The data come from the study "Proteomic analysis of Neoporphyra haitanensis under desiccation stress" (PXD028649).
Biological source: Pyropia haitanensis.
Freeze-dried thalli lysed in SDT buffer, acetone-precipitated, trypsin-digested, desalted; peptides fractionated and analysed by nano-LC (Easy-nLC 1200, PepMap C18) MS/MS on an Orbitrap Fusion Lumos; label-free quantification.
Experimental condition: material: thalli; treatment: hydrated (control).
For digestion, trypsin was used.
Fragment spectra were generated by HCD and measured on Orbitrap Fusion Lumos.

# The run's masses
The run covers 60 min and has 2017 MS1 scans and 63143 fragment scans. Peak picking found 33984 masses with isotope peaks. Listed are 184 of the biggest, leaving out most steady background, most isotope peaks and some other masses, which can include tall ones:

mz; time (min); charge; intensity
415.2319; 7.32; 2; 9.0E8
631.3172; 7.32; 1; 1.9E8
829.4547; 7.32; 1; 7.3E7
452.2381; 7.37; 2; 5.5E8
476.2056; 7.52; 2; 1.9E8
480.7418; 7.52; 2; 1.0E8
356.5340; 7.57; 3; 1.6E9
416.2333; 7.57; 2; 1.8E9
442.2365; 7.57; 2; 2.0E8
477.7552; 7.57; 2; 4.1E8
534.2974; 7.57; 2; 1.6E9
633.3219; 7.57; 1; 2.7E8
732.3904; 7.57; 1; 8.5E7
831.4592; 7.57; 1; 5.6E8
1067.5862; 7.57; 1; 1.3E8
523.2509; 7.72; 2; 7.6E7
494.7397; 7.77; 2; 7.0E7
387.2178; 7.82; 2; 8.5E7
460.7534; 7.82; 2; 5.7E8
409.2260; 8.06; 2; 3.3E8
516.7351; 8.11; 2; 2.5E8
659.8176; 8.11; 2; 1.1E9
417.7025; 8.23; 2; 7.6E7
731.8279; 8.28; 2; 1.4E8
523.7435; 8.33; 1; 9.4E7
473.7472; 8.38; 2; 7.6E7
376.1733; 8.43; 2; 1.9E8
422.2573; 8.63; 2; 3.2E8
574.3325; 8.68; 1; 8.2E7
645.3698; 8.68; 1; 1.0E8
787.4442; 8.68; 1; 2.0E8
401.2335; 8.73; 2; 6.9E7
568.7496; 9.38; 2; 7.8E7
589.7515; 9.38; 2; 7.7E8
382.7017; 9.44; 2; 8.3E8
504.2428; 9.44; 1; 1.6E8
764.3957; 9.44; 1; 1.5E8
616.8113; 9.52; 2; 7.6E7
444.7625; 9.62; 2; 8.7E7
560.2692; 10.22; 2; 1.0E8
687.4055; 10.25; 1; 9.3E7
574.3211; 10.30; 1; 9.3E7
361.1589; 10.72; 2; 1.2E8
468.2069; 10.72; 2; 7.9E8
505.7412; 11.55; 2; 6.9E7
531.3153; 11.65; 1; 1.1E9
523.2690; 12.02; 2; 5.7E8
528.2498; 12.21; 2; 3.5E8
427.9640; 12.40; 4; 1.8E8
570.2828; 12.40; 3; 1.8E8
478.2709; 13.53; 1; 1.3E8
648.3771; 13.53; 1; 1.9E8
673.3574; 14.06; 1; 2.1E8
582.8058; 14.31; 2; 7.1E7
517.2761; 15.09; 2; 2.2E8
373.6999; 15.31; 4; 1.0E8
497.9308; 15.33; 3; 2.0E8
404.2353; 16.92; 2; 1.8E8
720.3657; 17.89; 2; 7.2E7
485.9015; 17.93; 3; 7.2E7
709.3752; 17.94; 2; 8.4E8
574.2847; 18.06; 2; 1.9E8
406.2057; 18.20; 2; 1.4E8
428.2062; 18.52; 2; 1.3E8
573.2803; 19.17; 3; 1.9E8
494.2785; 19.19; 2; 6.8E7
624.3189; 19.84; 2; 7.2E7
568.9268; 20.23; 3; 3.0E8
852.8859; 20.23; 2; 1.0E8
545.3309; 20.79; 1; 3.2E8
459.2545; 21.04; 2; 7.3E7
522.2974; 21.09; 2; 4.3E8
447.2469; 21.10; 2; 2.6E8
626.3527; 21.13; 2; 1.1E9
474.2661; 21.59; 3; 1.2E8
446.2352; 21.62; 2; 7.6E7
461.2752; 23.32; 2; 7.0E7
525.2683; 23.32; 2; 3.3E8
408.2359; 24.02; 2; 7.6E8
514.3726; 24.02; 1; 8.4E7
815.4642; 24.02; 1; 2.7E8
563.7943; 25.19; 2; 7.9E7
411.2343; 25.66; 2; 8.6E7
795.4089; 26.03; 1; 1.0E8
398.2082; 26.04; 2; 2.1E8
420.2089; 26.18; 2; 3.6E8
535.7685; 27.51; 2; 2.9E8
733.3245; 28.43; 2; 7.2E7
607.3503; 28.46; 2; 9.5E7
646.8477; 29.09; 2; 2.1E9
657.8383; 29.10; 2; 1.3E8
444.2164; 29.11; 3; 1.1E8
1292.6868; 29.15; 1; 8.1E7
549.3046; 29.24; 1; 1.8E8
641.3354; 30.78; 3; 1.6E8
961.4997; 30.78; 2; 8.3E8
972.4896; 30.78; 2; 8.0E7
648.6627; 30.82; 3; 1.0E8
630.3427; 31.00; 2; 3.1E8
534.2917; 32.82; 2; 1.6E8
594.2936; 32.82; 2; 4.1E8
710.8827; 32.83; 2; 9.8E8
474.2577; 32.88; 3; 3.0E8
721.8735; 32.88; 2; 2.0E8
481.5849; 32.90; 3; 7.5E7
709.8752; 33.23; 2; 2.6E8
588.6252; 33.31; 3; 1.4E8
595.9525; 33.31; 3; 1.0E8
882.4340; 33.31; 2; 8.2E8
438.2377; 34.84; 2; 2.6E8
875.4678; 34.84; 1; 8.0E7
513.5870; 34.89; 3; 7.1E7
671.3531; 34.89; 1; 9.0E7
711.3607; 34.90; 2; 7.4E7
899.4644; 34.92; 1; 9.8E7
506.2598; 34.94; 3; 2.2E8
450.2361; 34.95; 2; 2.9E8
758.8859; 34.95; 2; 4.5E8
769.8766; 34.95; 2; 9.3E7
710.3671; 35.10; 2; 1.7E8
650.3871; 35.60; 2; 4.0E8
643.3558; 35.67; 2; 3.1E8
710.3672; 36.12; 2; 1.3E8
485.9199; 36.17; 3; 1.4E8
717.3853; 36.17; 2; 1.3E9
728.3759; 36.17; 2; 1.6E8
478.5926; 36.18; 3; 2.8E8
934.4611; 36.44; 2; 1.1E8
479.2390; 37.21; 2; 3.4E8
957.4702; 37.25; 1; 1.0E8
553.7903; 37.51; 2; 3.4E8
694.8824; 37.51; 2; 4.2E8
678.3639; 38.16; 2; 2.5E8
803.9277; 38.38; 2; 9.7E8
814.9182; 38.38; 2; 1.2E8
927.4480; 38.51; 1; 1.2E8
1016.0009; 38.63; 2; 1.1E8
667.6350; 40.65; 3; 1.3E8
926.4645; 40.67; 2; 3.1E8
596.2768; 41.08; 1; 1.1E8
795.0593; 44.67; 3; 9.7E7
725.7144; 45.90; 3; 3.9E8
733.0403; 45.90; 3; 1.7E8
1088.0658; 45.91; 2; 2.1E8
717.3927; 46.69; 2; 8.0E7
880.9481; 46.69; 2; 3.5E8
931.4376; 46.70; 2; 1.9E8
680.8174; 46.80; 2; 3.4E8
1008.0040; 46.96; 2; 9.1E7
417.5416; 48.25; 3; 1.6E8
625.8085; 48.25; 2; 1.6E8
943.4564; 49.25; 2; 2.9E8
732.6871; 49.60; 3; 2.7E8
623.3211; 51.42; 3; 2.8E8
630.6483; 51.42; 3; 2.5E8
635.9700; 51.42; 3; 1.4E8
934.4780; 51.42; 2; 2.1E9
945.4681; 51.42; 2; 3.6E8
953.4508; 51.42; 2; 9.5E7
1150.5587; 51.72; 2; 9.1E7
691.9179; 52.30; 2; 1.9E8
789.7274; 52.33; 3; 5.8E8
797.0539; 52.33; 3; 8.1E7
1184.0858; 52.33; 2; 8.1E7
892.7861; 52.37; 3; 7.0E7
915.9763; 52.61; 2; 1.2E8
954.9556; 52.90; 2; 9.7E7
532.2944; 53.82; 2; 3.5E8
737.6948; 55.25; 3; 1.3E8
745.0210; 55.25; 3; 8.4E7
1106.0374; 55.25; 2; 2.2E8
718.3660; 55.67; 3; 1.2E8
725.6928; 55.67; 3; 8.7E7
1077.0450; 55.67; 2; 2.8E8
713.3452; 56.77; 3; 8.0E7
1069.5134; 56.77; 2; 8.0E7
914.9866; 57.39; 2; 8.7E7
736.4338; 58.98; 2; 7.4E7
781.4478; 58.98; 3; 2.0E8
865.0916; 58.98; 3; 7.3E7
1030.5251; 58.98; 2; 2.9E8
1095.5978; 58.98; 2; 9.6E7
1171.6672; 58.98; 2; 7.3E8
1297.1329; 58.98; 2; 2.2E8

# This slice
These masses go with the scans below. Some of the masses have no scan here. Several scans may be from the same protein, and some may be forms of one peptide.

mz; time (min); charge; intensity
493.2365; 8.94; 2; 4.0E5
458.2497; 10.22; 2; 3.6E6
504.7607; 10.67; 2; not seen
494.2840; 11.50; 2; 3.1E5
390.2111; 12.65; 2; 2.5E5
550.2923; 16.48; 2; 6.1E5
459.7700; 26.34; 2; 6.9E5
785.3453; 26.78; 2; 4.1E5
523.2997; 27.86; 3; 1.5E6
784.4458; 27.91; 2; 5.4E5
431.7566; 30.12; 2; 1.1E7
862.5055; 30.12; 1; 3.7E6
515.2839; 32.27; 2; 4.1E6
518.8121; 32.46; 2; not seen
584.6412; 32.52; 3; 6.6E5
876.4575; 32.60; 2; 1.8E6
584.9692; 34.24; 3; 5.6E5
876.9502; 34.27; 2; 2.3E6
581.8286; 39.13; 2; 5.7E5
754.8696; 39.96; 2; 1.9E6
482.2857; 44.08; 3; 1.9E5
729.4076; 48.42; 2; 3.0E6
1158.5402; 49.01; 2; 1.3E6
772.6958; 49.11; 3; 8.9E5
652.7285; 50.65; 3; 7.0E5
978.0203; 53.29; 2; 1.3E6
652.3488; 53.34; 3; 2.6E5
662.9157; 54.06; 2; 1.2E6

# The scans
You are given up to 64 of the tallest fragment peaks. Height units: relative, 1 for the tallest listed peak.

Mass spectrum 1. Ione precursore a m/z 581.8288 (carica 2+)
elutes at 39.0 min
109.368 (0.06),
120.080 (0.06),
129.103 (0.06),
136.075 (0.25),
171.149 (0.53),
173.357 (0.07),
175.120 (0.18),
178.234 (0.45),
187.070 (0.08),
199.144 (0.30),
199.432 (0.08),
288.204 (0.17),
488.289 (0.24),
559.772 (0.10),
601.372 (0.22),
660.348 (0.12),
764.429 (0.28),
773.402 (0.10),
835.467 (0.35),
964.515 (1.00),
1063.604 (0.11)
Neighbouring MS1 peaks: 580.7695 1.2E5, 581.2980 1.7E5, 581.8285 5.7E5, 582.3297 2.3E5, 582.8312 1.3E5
First choice: VVEAYLAEIR, firm
Annotation:
* 964.515 = y8
* 171.149 = a2
* 835.467 = y7
* 199.144 = b2
* 764.429 = y6
* 136.075 = immonium Y
* 488.289 = y4
* 601.372 = y5
* 175.120 = y1
* 288.204 = y2

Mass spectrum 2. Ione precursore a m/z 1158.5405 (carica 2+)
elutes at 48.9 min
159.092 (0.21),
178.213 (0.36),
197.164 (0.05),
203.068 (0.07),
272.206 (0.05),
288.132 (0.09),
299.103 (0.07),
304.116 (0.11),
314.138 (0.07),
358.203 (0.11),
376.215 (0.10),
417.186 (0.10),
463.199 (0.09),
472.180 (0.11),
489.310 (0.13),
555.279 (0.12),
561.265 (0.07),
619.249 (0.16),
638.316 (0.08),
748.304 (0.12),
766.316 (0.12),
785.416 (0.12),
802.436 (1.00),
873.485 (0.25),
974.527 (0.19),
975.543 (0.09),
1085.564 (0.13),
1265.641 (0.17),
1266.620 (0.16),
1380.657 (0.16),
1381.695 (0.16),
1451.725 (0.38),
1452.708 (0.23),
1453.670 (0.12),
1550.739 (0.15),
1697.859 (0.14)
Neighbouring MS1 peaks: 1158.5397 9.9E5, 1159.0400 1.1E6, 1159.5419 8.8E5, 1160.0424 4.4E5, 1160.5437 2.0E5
First choice: SDTWEFVADYQTAPSELQTK, firm
Annotation:
* 802.436 = y7
* 1451.725 = y13
* 873.485 = y8
* 159.092 = immonium W
* 974.527 = y9
* 1265.641 = y11
* 619.249 = b5
* 1380.657 = y12
* 1550.739 = y14
* 1697.859 = y15
* 489.310 = y4
* 1085.564 = y10-NH3
* 748.304 = b6-H2O
* 555.279 = internal PSELQ
* 785.416 = y7-NH3
* 766.316 = b6
* 472.180 = b4-H2O
* 304.116 = b3
* 358.203 = y3-H2O
* 376.215 = y3
* 463.199 = internal WEF
* 203.068 = b2
* 314.138 = internal PSE

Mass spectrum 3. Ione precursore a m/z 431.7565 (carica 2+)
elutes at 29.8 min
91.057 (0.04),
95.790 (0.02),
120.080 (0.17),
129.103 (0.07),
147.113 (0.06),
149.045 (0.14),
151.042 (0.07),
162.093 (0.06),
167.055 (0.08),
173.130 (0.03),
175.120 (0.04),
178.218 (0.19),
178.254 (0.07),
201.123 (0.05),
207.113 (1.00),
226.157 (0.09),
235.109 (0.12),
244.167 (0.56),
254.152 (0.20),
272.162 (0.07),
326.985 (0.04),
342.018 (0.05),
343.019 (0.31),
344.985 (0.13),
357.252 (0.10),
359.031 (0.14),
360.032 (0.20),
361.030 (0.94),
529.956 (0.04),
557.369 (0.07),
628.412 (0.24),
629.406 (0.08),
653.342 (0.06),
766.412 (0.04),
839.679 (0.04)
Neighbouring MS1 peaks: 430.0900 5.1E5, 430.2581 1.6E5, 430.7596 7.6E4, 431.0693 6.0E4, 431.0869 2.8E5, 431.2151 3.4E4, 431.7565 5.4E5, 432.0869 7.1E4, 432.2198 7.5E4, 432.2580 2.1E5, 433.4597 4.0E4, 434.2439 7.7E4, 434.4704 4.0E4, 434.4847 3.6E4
First choice: SFATVLPK, firm
Annotation:
* 207.113 = a2
* 244.167 = y2
* 628.412 = y6
* 254.152 = internal ATV-H2O
* 120.080 = immonium F
* 235.109 = b2
* 357.252 = y3
* 226.157 = y2-H2O
* 557.369 = y5
* 272.162 = internal ATV
* 129.103 = y1-H2O
* 147.113 = y1
* 201.123 = internal TV
* 173.130 = internal TV-CO

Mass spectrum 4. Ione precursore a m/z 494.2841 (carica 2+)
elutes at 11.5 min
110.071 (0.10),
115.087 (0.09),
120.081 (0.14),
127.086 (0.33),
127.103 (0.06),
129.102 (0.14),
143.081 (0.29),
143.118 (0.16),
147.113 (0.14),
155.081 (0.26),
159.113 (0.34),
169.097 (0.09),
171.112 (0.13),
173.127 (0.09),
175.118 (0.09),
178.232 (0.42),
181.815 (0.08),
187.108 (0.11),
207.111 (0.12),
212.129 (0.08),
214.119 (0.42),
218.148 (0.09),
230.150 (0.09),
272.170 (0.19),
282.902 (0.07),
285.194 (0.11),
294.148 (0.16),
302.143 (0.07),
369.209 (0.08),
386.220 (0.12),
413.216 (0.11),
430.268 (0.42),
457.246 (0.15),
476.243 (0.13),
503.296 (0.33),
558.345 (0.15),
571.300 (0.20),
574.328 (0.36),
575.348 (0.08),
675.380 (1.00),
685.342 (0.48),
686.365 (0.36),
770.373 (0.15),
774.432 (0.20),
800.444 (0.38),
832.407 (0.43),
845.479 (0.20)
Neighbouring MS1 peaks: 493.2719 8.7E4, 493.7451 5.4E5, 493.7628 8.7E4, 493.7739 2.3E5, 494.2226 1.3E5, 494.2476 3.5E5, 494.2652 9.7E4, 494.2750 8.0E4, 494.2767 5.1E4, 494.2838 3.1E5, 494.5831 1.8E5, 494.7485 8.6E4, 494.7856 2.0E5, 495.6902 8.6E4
First choice: AAAVTAATVGR, firm
Annotation:
* 675.380 = y7
* 214.119 = b3
* 574.328 = y6
* 503.296 = y5
* 143.081 = b2
* 845.479 = y9
* 774.432 = y8
* 115.087 = a2
* 175.118 = y1

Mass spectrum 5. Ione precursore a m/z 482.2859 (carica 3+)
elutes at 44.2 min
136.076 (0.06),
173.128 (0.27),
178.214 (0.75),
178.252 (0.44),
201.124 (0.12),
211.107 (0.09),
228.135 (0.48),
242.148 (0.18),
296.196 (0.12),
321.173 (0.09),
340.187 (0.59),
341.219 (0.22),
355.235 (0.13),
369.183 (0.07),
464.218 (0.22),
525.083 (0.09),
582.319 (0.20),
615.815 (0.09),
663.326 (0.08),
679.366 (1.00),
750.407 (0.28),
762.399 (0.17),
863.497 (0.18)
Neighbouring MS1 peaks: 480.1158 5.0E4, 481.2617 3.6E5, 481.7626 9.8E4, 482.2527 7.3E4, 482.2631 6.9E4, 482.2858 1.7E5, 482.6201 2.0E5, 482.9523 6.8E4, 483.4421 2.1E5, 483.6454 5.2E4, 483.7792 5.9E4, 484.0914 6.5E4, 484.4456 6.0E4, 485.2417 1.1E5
First choice: LNLLQLAPGGHVGR, good
Annotation:
* 679.366 = y7
* 340.187 = y7++
* 228.135 = b2
* 750.407 = y8
* 341.219 = b3
* 582.319 = y6
* 863.497 = y9
* 355.235 = internal LLQ
* 211.107 = b2-NH3

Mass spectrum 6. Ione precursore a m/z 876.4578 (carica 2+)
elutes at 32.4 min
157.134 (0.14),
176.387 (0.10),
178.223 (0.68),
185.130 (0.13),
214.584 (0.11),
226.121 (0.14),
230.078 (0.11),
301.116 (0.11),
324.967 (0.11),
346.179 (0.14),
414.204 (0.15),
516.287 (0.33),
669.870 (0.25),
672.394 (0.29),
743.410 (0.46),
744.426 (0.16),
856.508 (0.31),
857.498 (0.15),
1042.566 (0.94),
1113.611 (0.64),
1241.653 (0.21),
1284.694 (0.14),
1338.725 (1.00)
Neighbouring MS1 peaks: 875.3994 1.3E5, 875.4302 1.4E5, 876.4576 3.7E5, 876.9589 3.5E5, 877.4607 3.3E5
First choice: LANDPQAGELAGVGLNGR, firm
Annotation:
* 1338.725 = y14
* 1042.566 = y11
* 1113.611 = y12
* 743.410 = y8
* 516.287 = y5
* 856.508 = y9
* 672.394 = y7
* 669.870 = y14++
* 1241.653 = y13
* 414.204 = b4
* 226.121 = internal PQ
* 157.134 = a2
* 346.179 = y3
* 185.130 = b2
* 301.116 = internal AND
* 230.078 = internal ND

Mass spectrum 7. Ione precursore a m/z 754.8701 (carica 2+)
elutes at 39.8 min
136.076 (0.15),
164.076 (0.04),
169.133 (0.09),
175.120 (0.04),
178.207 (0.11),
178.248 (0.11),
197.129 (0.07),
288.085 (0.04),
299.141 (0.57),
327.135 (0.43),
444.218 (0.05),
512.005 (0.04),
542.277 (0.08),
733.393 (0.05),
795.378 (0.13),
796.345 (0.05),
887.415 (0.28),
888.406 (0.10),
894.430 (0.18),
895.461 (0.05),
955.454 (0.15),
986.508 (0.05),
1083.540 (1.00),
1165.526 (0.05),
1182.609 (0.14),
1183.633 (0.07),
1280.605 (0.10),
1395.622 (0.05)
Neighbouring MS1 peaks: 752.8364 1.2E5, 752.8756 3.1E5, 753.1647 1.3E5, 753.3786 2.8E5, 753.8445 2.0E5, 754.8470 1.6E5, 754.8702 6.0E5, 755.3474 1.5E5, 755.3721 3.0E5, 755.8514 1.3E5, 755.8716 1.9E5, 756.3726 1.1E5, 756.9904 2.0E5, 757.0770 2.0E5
First choice: YYVPVPVETYEK and a sodium ion in place of a proton (+21.982 Da), position not fixed by the fragments, tentative
Annotation:
* 1083.540 = y9
* 299.141 = a2
* 327.135 = b2
* 887.415 = y7
* 136.076 = immonium Y
* 1182.609 = y10
* 169.133 = internal VP-CO
* 542.277 = y9++
* 197.129 = internal VP
* 444.218 = y7++

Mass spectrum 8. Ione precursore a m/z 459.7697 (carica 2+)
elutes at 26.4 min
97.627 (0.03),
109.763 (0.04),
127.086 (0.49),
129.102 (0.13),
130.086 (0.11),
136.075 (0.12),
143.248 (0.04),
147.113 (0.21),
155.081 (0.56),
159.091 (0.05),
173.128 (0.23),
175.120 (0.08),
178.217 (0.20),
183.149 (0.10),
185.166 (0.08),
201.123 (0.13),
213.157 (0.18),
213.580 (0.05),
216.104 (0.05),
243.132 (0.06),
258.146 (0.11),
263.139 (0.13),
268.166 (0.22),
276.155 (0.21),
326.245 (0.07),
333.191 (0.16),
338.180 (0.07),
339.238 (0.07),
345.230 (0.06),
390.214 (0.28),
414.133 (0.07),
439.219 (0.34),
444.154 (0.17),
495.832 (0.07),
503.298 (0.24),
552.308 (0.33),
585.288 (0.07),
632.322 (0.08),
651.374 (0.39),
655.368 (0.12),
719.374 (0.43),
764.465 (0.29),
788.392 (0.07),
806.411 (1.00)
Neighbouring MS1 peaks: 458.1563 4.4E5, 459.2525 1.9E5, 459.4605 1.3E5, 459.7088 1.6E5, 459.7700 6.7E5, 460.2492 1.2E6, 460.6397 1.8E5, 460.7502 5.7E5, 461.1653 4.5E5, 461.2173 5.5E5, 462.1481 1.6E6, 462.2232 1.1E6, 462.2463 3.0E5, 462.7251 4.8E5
First choice: GPLVIYEK, firm
Annotation:
* 155.081 = b2
* 127.086 = a2
* 651.374 = y5
* 439.219 = y3
* 552.308 = y4
* 764.465 = y6
* 268.166 = b3
* 147.113 = y1
* 276.155 = y2
* 129.102 = y1-H2O
* 136.075 = immonium Y
* 258.146 = y2-H2O
* 130.086 = y1-NH3
* 326.245 = internal LVI

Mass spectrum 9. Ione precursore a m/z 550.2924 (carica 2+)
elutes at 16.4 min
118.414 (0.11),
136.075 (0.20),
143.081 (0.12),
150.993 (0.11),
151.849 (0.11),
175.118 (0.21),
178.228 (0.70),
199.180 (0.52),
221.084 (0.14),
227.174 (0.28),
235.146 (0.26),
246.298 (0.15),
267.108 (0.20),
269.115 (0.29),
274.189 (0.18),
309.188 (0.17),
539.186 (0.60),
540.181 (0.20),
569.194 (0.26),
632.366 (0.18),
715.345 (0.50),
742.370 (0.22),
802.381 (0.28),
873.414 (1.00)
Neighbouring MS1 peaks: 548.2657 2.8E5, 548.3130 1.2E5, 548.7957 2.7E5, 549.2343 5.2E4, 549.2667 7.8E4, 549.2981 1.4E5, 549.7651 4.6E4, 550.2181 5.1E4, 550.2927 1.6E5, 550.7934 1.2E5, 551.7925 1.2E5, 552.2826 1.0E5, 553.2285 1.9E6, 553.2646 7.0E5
First choice: LLASPNDDVR, firm
Annotation:
* 873.414 = y8
* 199.180 = a2
* 715.345 = y6
* 227.174 = b2
* 802.381 = y7
* 175.118 = y1
* 274.189 = y2

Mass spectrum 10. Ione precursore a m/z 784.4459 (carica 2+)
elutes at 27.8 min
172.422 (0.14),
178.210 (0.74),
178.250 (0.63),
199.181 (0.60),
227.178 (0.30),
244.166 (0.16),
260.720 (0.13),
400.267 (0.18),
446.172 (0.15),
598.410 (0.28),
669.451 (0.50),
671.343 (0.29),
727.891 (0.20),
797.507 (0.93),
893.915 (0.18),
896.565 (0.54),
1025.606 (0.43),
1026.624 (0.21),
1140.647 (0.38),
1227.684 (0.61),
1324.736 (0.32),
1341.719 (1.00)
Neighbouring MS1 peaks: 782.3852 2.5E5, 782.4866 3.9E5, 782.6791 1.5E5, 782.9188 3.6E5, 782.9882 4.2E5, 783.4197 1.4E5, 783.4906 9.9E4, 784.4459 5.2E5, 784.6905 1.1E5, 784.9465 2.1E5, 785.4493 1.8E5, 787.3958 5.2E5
First choice: LINSDEVQAVVRPK, firm
Annotation:
* 1341.719 = y12
* 797.507 = y7
* 1227.684 = y11
* 199.181 = a2
* 896.565 = y8
* 669.451 = y6
* 1025.606 = y9
* 1140.647 = y10
* 1324.736 = b12
* 227.178 = b2
* 598.410 = y5
* 727.891 = y13++
* 400.267 = y3
* 244.166 = y2

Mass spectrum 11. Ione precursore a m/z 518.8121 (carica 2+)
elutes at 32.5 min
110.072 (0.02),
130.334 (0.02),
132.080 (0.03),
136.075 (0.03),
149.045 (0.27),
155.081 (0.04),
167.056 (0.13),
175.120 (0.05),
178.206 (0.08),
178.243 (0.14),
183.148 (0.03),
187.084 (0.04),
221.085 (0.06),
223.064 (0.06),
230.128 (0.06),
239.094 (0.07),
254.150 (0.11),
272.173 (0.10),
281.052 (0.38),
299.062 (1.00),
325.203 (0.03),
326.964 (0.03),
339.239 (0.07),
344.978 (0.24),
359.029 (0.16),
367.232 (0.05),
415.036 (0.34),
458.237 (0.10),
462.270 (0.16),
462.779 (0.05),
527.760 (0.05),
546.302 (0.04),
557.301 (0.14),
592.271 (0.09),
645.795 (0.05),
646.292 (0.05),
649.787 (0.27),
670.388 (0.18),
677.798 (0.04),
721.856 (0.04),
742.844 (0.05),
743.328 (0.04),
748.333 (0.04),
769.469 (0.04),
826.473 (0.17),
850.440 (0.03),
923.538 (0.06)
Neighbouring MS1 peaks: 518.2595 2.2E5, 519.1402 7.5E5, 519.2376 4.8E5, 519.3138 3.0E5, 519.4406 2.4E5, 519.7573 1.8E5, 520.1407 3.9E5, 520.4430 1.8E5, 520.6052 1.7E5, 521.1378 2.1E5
First choice: LPGVLVGEPR, firm
Annotation:
* 670.388 = y6
* 826.473 = y8
* 462.270 = y9++
* 557.301 = y5
* 254.150 = internal PGV
* 272.173 = y2
* 458.237 = y4
* 339.239 = a4
* 923.538 = y9
* 175.120 = y1
* 367.232 = b4
* 769.469 = y7
* 183.148 = a2

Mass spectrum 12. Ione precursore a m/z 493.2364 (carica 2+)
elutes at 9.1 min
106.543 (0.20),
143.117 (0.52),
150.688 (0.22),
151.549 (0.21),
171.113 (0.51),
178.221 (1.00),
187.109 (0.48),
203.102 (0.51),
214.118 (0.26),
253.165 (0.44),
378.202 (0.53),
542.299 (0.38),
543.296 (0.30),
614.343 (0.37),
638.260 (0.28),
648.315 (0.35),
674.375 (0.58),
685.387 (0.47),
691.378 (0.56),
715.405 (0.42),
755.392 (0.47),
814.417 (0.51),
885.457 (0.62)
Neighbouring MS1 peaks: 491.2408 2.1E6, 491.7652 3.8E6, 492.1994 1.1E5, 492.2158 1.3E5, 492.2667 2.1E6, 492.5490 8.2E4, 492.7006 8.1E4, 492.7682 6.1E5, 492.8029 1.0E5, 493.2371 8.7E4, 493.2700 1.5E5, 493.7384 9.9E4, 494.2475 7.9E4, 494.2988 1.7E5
First choice: not identified

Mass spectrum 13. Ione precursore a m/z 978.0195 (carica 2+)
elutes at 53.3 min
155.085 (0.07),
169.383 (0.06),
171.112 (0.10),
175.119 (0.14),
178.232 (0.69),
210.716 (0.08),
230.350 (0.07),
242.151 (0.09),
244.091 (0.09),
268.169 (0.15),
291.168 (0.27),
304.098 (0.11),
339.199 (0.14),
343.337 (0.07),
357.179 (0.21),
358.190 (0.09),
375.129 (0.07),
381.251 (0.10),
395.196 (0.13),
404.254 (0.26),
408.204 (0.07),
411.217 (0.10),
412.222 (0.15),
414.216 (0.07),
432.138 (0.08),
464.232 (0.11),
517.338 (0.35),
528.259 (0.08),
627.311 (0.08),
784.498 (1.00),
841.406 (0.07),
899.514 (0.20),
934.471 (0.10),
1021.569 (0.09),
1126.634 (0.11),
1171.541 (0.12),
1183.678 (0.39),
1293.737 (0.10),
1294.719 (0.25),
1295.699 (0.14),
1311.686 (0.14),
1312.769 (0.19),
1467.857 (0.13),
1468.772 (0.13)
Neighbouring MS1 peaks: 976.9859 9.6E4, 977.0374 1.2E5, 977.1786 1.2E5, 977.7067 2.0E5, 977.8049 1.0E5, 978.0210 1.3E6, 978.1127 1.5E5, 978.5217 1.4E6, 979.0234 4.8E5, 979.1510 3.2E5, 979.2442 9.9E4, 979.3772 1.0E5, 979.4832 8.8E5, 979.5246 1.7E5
First choice: LGADMGVQGNLDPAVLLGSK, firm
Annotation:
* 784.498 = y8
* 1183.678 = y12
* 517.338 = y5
* 291.168 = y3
* 404.254 = y4
* 1294.719 = y13-NH3
* 357.179 = b4
* 899.514 = y9
* 268.169 = internal PAV
* 1171.541 = b12
* 304.098 = internal DMG
* 1293.737 = y13-H2O
* 381.251 = internal PAVL
* 171.112 = b2
* 242.151 = b3

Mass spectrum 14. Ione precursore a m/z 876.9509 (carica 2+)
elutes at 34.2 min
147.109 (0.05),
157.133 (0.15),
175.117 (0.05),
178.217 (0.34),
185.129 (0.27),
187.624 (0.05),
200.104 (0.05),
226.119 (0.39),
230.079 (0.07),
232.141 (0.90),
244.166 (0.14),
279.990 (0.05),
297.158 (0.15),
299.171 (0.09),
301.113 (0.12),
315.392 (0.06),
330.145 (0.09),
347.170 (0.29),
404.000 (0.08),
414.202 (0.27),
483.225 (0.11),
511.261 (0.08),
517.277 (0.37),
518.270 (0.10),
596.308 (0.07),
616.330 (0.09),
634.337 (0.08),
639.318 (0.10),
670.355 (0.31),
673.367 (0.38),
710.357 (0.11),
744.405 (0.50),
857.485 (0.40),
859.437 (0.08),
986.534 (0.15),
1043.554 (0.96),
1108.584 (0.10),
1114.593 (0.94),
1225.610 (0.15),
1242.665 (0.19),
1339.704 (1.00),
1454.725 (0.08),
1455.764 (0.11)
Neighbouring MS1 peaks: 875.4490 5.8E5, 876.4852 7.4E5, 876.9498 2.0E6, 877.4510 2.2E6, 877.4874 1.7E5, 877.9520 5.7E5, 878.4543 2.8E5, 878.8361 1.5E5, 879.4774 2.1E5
Compared with scan 6, this peptide measures about 0.99 Da heavier. The peaks in common include that scan's b2 and b4. Moved by the same mass: scan 6's y3 to 347.170, y5 to 517.277, y7 to 673.367, y8 to 744.405, y9 to 857.485.
First choice: LANDPQAGELAGVGLN[Deamidated]GR, firm
Annotation:
* 1339.704 = y14
* 1043.554 = y11
* 1114.593 = y12
* 232.141 = y2
* 744.405 = y8
* 857.485 = y9
* 226.119 = internal PQ
* 673.367 = y7
* 517.277 = y5
* 670.355 = y14++
* 347.170 = y3
* 185.129 = b2
* 414.202 = b4
* 1242.665 = y13
* 297.158 = internal PQA
* 157.133 = a2
* 1225.610 = y13-NH3
* 986.534 = y10
* 483.225 = internal PQAGE
* 710.357 = b7
* 639.318 = b6
* 299.171 = b3
* 616.330 = y6
* 330.145 = y3-NH3
* 511.261 = b5
* 1454.725 = y15
* 596.308 = internal PQAGEL
* 230.079 = internal ND
* 175.117 = y1
* 200.104 = internal QA

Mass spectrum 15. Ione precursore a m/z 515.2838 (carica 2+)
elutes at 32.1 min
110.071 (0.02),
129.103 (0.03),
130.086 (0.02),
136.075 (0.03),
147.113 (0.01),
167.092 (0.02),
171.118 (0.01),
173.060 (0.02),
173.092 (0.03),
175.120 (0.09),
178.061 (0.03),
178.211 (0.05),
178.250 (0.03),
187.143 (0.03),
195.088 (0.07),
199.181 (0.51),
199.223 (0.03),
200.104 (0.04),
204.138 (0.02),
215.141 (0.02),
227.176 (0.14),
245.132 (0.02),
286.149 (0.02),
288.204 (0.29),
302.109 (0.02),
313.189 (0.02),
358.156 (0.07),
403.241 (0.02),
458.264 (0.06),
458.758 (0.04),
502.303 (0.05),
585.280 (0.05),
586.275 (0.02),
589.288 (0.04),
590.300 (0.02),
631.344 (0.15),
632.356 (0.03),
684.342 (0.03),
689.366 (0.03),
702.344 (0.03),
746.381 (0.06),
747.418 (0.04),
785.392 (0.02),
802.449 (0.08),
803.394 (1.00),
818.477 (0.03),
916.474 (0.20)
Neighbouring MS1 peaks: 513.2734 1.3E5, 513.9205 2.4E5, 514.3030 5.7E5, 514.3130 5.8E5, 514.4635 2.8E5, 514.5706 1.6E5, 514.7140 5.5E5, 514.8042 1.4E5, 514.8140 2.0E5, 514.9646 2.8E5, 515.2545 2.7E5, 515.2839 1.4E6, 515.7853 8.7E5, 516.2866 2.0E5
First choice: LLGDEVDLR, firm
Annotation:
* 803.394 = y7
* 199.181 = a2
* 288.204 = y2
* 916.474 = y8
* 631.344 = y5
* 227.176 = b2
* 175.120 = y1
* 502.303 = y4

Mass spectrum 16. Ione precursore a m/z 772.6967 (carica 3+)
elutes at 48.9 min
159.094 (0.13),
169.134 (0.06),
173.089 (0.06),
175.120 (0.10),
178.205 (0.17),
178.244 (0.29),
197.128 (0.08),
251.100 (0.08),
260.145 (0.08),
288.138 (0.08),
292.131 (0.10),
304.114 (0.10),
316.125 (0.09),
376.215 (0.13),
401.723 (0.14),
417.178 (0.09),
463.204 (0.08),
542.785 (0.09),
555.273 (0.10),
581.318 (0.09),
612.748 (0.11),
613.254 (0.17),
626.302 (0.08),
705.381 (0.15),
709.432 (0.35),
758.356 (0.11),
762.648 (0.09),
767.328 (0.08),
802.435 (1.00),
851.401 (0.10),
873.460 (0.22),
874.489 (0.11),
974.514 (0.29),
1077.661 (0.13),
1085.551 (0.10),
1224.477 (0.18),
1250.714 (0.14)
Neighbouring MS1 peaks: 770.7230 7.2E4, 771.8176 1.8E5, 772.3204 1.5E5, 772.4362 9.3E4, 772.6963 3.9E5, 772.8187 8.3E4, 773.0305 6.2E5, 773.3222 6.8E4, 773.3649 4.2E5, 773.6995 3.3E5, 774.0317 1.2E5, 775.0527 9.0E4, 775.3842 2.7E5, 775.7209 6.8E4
Same neutral mass as scan 2, in a different charge state and at about the same time. Recurring here: that scan's b3, y3, y7 and y9.
First choice: SDTWEFVADYQTAPSELQTK, good
Annotation:
* 802.435 = y7
* 974.514 = y9
* 873.460 = y8
* 705.381 = y6
* 401.723 = y7++
* 376.215 = y3
* 159.094 = immonium W
* 292.131 = internal YQ
* 555.273 = internal PSELQ
* 304.114 = b3
* 1085.551 = y10-NH3
* 417.178 = internal TWE
* 542.785 = y10-H2O++

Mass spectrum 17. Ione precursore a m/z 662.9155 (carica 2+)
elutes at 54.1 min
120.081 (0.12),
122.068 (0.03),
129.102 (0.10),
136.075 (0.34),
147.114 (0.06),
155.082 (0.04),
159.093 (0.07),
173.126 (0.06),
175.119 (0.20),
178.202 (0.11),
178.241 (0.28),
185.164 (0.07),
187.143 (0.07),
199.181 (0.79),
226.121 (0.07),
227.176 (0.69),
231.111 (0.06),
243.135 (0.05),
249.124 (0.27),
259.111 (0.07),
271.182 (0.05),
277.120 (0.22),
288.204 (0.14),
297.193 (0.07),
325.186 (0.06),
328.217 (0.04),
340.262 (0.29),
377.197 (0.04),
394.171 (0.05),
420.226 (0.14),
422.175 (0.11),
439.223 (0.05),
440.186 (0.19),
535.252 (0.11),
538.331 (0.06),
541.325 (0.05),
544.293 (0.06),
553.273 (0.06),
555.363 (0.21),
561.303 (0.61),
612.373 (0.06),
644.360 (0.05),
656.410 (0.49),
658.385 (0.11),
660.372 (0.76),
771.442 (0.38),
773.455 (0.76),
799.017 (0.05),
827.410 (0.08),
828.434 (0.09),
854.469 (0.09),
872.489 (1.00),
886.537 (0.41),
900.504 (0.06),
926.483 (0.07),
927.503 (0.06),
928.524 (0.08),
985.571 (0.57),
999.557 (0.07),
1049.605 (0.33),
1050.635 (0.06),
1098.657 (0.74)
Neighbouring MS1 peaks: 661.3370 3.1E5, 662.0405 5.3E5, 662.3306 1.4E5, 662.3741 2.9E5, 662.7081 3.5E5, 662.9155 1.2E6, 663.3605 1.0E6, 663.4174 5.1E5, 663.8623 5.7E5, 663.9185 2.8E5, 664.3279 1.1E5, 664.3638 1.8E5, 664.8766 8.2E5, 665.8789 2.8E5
First choice: LILLTDTPGILR, firm
Annotation:
* 872.489 = y8
* 199.181 = a2
* 1098.657 = y10
* 227.176 = b2
* 985.571 = y9
* 656.410 = y6
* 771.442 = y7
* 340.262 = b3
* 555.363 = y5
* 175.119 = y1
* 288.204 = y2
* 854.469 = y8-H2O
* 538.331 = y5-NH3
* 155.082 = internal PG

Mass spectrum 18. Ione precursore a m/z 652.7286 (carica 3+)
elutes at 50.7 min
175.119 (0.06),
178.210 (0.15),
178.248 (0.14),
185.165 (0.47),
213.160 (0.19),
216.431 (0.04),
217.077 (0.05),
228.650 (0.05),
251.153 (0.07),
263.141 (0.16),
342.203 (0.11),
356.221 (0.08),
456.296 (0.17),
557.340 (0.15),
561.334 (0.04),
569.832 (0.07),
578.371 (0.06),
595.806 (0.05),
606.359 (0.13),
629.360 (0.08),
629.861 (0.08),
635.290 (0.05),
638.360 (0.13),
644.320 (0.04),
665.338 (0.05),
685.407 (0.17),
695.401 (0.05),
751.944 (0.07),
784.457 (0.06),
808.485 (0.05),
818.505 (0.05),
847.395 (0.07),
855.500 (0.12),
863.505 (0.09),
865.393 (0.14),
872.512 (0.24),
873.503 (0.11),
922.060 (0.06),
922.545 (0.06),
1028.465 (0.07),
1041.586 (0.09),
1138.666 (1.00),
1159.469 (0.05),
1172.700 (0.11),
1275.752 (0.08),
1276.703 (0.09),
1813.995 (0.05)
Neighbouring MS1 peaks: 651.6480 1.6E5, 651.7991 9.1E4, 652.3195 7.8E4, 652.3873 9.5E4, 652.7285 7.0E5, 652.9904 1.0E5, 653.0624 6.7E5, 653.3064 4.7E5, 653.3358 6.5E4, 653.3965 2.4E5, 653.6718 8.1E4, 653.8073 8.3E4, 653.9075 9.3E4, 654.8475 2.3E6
First choice: LVELLLHPSVAVQTPALR, firm
Annotation:
* 1138.666 = y11
* 185.165 = a2
* 872.512 = y16++
* 213.160 = b2
* 456.296 = y4
* 685.407 = y6
* 557.340 = y5
* 638.360 = y12++
* 855.500 = y8
* 342.203 = b3
* 1172.700 = b11
* 1041.586 = y10
* 863.505 = y16-H2O++
* 629.861 = y12-NH3++
* 356.221 = internal ELL
* 629.360 = y12-H2O++
* 569.832 = y11++
* 922.060 = y17++
* 175.119 = y1
* 784.457 = y7
* 228.650 = y4++
* 818.505 = b7

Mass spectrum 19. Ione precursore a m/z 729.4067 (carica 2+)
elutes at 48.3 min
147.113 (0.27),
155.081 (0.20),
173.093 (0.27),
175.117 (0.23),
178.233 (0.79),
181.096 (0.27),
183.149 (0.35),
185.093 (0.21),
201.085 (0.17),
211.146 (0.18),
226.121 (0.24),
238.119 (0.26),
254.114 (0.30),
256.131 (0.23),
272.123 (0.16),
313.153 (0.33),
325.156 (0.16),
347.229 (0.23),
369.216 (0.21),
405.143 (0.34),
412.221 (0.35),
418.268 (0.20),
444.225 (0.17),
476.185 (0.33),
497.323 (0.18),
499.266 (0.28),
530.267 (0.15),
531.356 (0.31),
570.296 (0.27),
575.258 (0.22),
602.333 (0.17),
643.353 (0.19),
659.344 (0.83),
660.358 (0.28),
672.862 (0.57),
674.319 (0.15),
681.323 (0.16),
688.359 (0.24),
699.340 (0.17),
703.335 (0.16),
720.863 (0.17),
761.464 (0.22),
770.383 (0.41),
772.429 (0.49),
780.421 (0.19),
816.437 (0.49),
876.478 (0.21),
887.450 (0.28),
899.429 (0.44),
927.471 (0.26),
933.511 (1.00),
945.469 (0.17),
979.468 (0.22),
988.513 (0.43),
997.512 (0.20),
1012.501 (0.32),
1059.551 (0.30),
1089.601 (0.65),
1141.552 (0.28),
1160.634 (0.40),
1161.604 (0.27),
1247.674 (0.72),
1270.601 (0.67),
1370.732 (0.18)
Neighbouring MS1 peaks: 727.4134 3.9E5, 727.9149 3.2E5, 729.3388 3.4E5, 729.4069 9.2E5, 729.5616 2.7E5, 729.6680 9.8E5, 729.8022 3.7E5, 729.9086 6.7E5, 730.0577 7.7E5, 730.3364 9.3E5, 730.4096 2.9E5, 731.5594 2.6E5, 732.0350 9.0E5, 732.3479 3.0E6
First choice: LPSAGVGDMVLATVK, firm
Annotation:
* 933.511 = y9
* 1247.674 = y13
* 1089.601 = y11
* 672.862 = y14++
* 1160.634 = y12
* 412.221 = internal PSAGV
* 183.149 = a2
* 313.153 = internal PSAG
* 531.356 = y5
* 147.113 = y1
* 238.119 = internal PSA-H2O
* 927.471 = b10
* 347.229 = y3
* 256.131 = internal PSA
* 761.464 = y7
* 876.478 = y8
* 369.216 = b4
* 418.268 = y4
* 211.146 = b2
* 272.123 = internal VGD

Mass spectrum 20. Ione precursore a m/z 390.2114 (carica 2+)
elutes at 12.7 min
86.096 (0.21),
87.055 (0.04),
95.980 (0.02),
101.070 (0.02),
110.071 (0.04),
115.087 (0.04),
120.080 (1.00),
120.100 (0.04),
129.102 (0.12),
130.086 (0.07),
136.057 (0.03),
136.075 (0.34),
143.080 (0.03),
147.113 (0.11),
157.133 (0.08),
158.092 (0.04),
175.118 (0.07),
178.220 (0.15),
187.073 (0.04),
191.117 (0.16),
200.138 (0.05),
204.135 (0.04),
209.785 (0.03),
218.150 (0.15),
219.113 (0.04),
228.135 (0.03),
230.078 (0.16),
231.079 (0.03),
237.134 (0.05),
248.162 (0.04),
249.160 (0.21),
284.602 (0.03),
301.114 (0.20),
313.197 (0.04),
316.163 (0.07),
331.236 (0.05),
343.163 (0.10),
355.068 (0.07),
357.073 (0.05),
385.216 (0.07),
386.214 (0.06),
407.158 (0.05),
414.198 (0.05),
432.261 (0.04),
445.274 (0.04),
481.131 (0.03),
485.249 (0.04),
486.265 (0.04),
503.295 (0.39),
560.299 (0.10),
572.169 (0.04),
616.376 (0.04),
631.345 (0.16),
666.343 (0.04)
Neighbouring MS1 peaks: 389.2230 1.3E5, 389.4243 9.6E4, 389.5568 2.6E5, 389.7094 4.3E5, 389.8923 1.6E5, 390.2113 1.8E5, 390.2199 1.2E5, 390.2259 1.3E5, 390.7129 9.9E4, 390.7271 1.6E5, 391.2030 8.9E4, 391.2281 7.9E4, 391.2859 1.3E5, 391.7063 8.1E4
First choice: FADNIAK selected as M+1, firm
Annotation:
* 120.080 = immonium F
* 86.096 = immonium L/I
* 301.114 = internal ADN
* 631.345 = y6
* 191.117 = a2
* 218.150 = y2
* 129.102 = y1-H2O
* 147.113 = y1
* 560.299 = y5
* 343.163 = internal DNI
* 130.086 = y1-NH3
* 414.198 = internal ADNI
* 200.138 = y2-H2O
* 331.236 = y3
* 219.113 = b2
* 445.274 = y4
* 87.055 = immonium N

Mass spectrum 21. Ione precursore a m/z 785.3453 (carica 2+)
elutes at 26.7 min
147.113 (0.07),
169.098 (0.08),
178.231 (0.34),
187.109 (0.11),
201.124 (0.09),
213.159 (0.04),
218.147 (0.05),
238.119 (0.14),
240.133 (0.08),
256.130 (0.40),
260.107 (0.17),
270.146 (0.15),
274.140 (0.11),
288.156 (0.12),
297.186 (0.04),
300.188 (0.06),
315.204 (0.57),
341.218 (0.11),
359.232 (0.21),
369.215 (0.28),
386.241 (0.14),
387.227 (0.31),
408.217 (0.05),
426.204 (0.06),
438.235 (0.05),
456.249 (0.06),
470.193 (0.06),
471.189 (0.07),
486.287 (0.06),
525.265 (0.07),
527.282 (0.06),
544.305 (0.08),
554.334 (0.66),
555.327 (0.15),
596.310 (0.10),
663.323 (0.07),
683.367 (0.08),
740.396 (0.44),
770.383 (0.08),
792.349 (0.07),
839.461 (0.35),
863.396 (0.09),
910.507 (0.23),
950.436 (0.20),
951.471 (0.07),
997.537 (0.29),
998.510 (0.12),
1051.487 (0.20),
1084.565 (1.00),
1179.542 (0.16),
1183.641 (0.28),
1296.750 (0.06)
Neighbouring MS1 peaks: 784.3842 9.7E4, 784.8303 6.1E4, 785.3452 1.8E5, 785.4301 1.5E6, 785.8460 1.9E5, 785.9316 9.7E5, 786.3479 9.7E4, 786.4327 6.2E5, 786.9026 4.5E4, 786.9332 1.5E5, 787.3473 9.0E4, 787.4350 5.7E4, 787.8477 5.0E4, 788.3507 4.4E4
First choice: MAGMQTSAESWGTGR, good
Annotation:
* 950.436 = y9
* 1051.487 = y10
* 260.107 = b3
* 1179.542 = y11
* 863.396 = y8
* 663.323 = y6

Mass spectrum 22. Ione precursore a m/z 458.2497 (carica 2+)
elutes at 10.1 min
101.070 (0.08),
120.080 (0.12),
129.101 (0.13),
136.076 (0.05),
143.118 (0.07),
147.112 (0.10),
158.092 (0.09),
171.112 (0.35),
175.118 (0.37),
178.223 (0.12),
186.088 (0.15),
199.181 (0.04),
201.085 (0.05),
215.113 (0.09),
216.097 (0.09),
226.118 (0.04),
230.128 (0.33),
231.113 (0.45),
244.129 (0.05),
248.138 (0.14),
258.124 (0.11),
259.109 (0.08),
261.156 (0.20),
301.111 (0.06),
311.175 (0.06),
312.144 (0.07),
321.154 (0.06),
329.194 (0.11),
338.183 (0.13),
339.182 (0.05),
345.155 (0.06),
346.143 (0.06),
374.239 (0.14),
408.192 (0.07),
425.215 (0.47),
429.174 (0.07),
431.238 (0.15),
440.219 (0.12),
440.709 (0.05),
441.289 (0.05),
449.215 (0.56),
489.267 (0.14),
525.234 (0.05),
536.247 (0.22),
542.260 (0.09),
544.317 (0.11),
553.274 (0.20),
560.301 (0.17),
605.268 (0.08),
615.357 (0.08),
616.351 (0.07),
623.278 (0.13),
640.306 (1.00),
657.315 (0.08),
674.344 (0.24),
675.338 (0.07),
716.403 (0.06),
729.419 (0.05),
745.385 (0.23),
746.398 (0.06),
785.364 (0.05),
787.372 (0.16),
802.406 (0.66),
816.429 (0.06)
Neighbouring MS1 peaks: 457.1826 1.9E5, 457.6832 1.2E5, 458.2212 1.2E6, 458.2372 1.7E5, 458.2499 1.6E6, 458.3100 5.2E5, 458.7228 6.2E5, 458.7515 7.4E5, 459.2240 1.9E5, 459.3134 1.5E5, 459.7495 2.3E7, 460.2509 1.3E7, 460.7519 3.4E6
First choice: LGANADLNK, firm
Annotation:
* 802.406 = y8
* 171.112 = b2
* 674.344 = y6
* 745.385 = y7
* 261.156 = y2
* 560.301 = y5
* 374.239 = y3
* 489.267 = y4
* 338.183 = b4-H2O
* 129.101 = y1-H2O
* 147.112 = y1
* 542.260 = b6
* 657.315 = y6-NH3
* 143.118 = a2
* 301.111 = internal NAD
* 785.364 = y8-NH3
* 525.234 = b6-NH3
* 244.129 = y2-NH3

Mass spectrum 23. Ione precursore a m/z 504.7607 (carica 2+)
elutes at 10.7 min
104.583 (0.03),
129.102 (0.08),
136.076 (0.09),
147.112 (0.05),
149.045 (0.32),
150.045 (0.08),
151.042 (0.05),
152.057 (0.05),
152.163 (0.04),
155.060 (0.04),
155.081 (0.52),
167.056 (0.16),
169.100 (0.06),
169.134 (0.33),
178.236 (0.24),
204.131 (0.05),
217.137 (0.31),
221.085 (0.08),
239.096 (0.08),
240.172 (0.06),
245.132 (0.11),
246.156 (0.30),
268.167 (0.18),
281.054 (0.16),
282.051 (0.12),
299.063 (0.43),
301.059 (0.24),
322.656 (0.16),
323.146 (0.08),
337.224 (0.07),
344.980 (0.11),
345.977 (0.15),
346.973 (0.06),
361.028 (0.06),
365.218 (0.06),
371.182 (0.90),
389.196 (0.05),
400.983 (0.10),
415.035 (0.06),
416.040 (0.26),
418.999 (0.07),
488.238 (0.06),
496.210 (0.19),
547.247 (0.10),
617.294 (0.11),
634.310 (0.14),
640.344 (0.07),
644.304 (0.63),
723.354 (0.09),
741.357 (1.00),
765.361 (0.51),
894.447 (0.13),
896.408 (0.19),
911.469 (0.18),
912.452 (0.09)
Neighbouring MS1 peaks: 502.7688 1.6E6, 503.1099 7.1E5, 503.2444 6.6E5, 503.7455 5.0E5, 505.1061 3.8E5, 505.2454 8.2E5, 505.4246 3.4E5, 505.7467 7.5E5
First choice: PGLPPGEDAR, firm
Annotation:
* 741.357 = y7
* 371.182 = y7++
* 644.304 = y6
* 155.081 = b2
* 246.156 = y2
* 496.210 = internal PPGED
* 268.167 = b3
* 911.469 = y9
* 322.656 = y6++
* 894.447 = y9-NH3
* 547.247 = y5
* 723.354 = y7-H2O
* 337.224 = a4
* 240.172 = a3
* 365.218 = b4

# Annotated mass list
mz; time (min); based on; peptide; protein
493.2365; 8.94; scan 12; unknown; -
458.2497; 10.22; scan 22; LGANADLNK; Uncharacterized protein (A0ACC3C032)
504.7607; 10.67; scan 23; PGLPPGEDAR; Uncharacterized protein (A0ACC3BI90)
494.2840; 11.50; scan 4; AAAVTAATVGR; Uncharacterized protein (A0ACC3CIG7)
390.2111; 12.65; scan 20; FADNIAK selected as M+1; Uncharacterized protein (A0ACC3BVX3)
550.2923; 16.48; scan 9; LLASPNDDVR; Uncharacterized protein (A0ACC3CI54)
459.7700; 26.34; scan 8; GPLVIYEK; Uncharacterized protein (A0ACC3C032)
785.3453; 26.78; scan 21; MAGMQTSAESWGTGR; Uncharacterized protein (A0ACC3C032)
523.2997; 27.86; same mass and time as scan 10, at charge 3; LINSDEVQAVVRPK; Uncharacterized protein (A0ACC3C032)
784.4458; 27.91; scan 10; LINSDEVQAVVRPK; Uncharacterized protein (A0ACC3C032)
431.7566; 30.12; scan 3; SFATVLPK; Uncharacterized protein (A0ACC3BI90)
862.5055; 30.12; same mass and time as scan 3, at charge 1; SFATVLPK; Uncharacterized protein (A0ACC3BI90)
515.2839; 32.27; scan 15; LLGDEVDLR; Uncharacterized protein (A0ACC3BTQ0)
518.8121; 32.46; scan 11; LPGVLVGEPR; Uncharacterized protein (A0ACC3CIG7)
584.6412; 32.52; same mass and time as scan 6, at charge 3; LANDPQAGELAGVGLNGR; Uncharacterized protein (A0ACC3BTQ0)
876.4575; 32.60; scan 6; LANDPQAGELAGVGLNGR; Uncharacterized protein (A0ACC3BTQ0)
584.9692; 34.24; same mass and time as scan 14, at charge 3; LANDPQAGELAGVGLN[Deamidated]GR; Uncharacterized protein (A0ACC3BTQ0)
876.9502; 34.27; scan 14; LANDPQAGELAGVGLN[Deamidated]GR; Uncharacterized protein (A0ACC3BTQ0)
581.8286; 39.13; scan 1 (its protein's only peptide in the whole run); VVEAYLAEIR; Uncharacterized protein (A0ACC3BUX1) (rests on one peptide)
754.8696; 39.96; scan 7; YYVPVPVETYEK with a sodium ion in place of a proton (+21.982 Da) (unlocalised) (only a guess); Uncharacterized protein (A0ACC3BI90), if the peptide is right
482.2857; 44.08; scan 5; LNLLQLAPGGHVGR; Uncharacterized protein (A0ACC3C032)
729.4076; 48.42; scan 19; LPSAGVGDMVLATVK; Uncharacterized protein (A0ACC3BIE9)
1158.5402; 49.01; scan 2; SDTWEFVADYQTAPSELQTK; Uncharacterized protein (A0ACC3BTQ0)
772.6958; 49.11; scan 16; SDTWEFVADYQTAPSELQTK; Uncharacterized protein (A0ACC3BTQ0)
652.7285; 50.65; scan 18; LVELLLHPSVAVQTPALR; Uncharacterized protein (A0ACC3CI54)
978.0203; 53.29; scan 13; LGADMGVQGNLDPAVLLGSK; Uncharacterized protein (A0ACC3BVX3)
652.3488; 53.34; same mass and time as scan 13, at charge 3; LGADMGVQGNLDPAVLLGSK; Uncharacterized protein (A0ACC3BVX3)
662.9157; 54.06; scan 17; LILLTDTPGILR; argB

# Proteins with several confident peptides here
- Scans 2, 6, 14, 15 and 16: 3 peptides of Uncharacterized protein (I4F81_003668, A0ACC3BTQ0, Pyropia yezoensis). These scans cover residues 119-145 and 166-185 of its 261 residues.
- Scans 3 and 23: 2 peptides of Uncharacterized protein (I4F81_000088, A0ACC3BI90, Pyropia yezoensis). These scans cover residues 145-154 and 174-181 of its 294 residues. Scan 7 may belong here too.
- Scans 4 and 11: 2 peptides of Uncharacterized protein (I4F81_012427, A0ACC3CIG7, Pyropia yezoensis). These scans cover residues 250-259 and 492-502 of its 909 residues.
- Scans 5, 8, 10, 21 and 22: 5 peptides of Uncharacterized protein (I4F81_006008, A0ACC3C032, Pyropia yezoensis). These scans cover residues 56-70, 173-181, 205-212, 234-247 and 291-304 of its 364 residues.
- Scans 9 and 18: 2 peptides of Uncharacterized protein (I4F81_012023, A0ACC3CI54, Pyropia yezoensis). These scans cover residues 187-196 and 310-327 of its 590 residues.
- Scans 13 and 20: 2 peptides of Uncharacterized protein (I4F81_004203, A0ACC3BVX3, Pyropia yezoensis). These scans cover residues 251-257 and 346-365 of its 413 residues.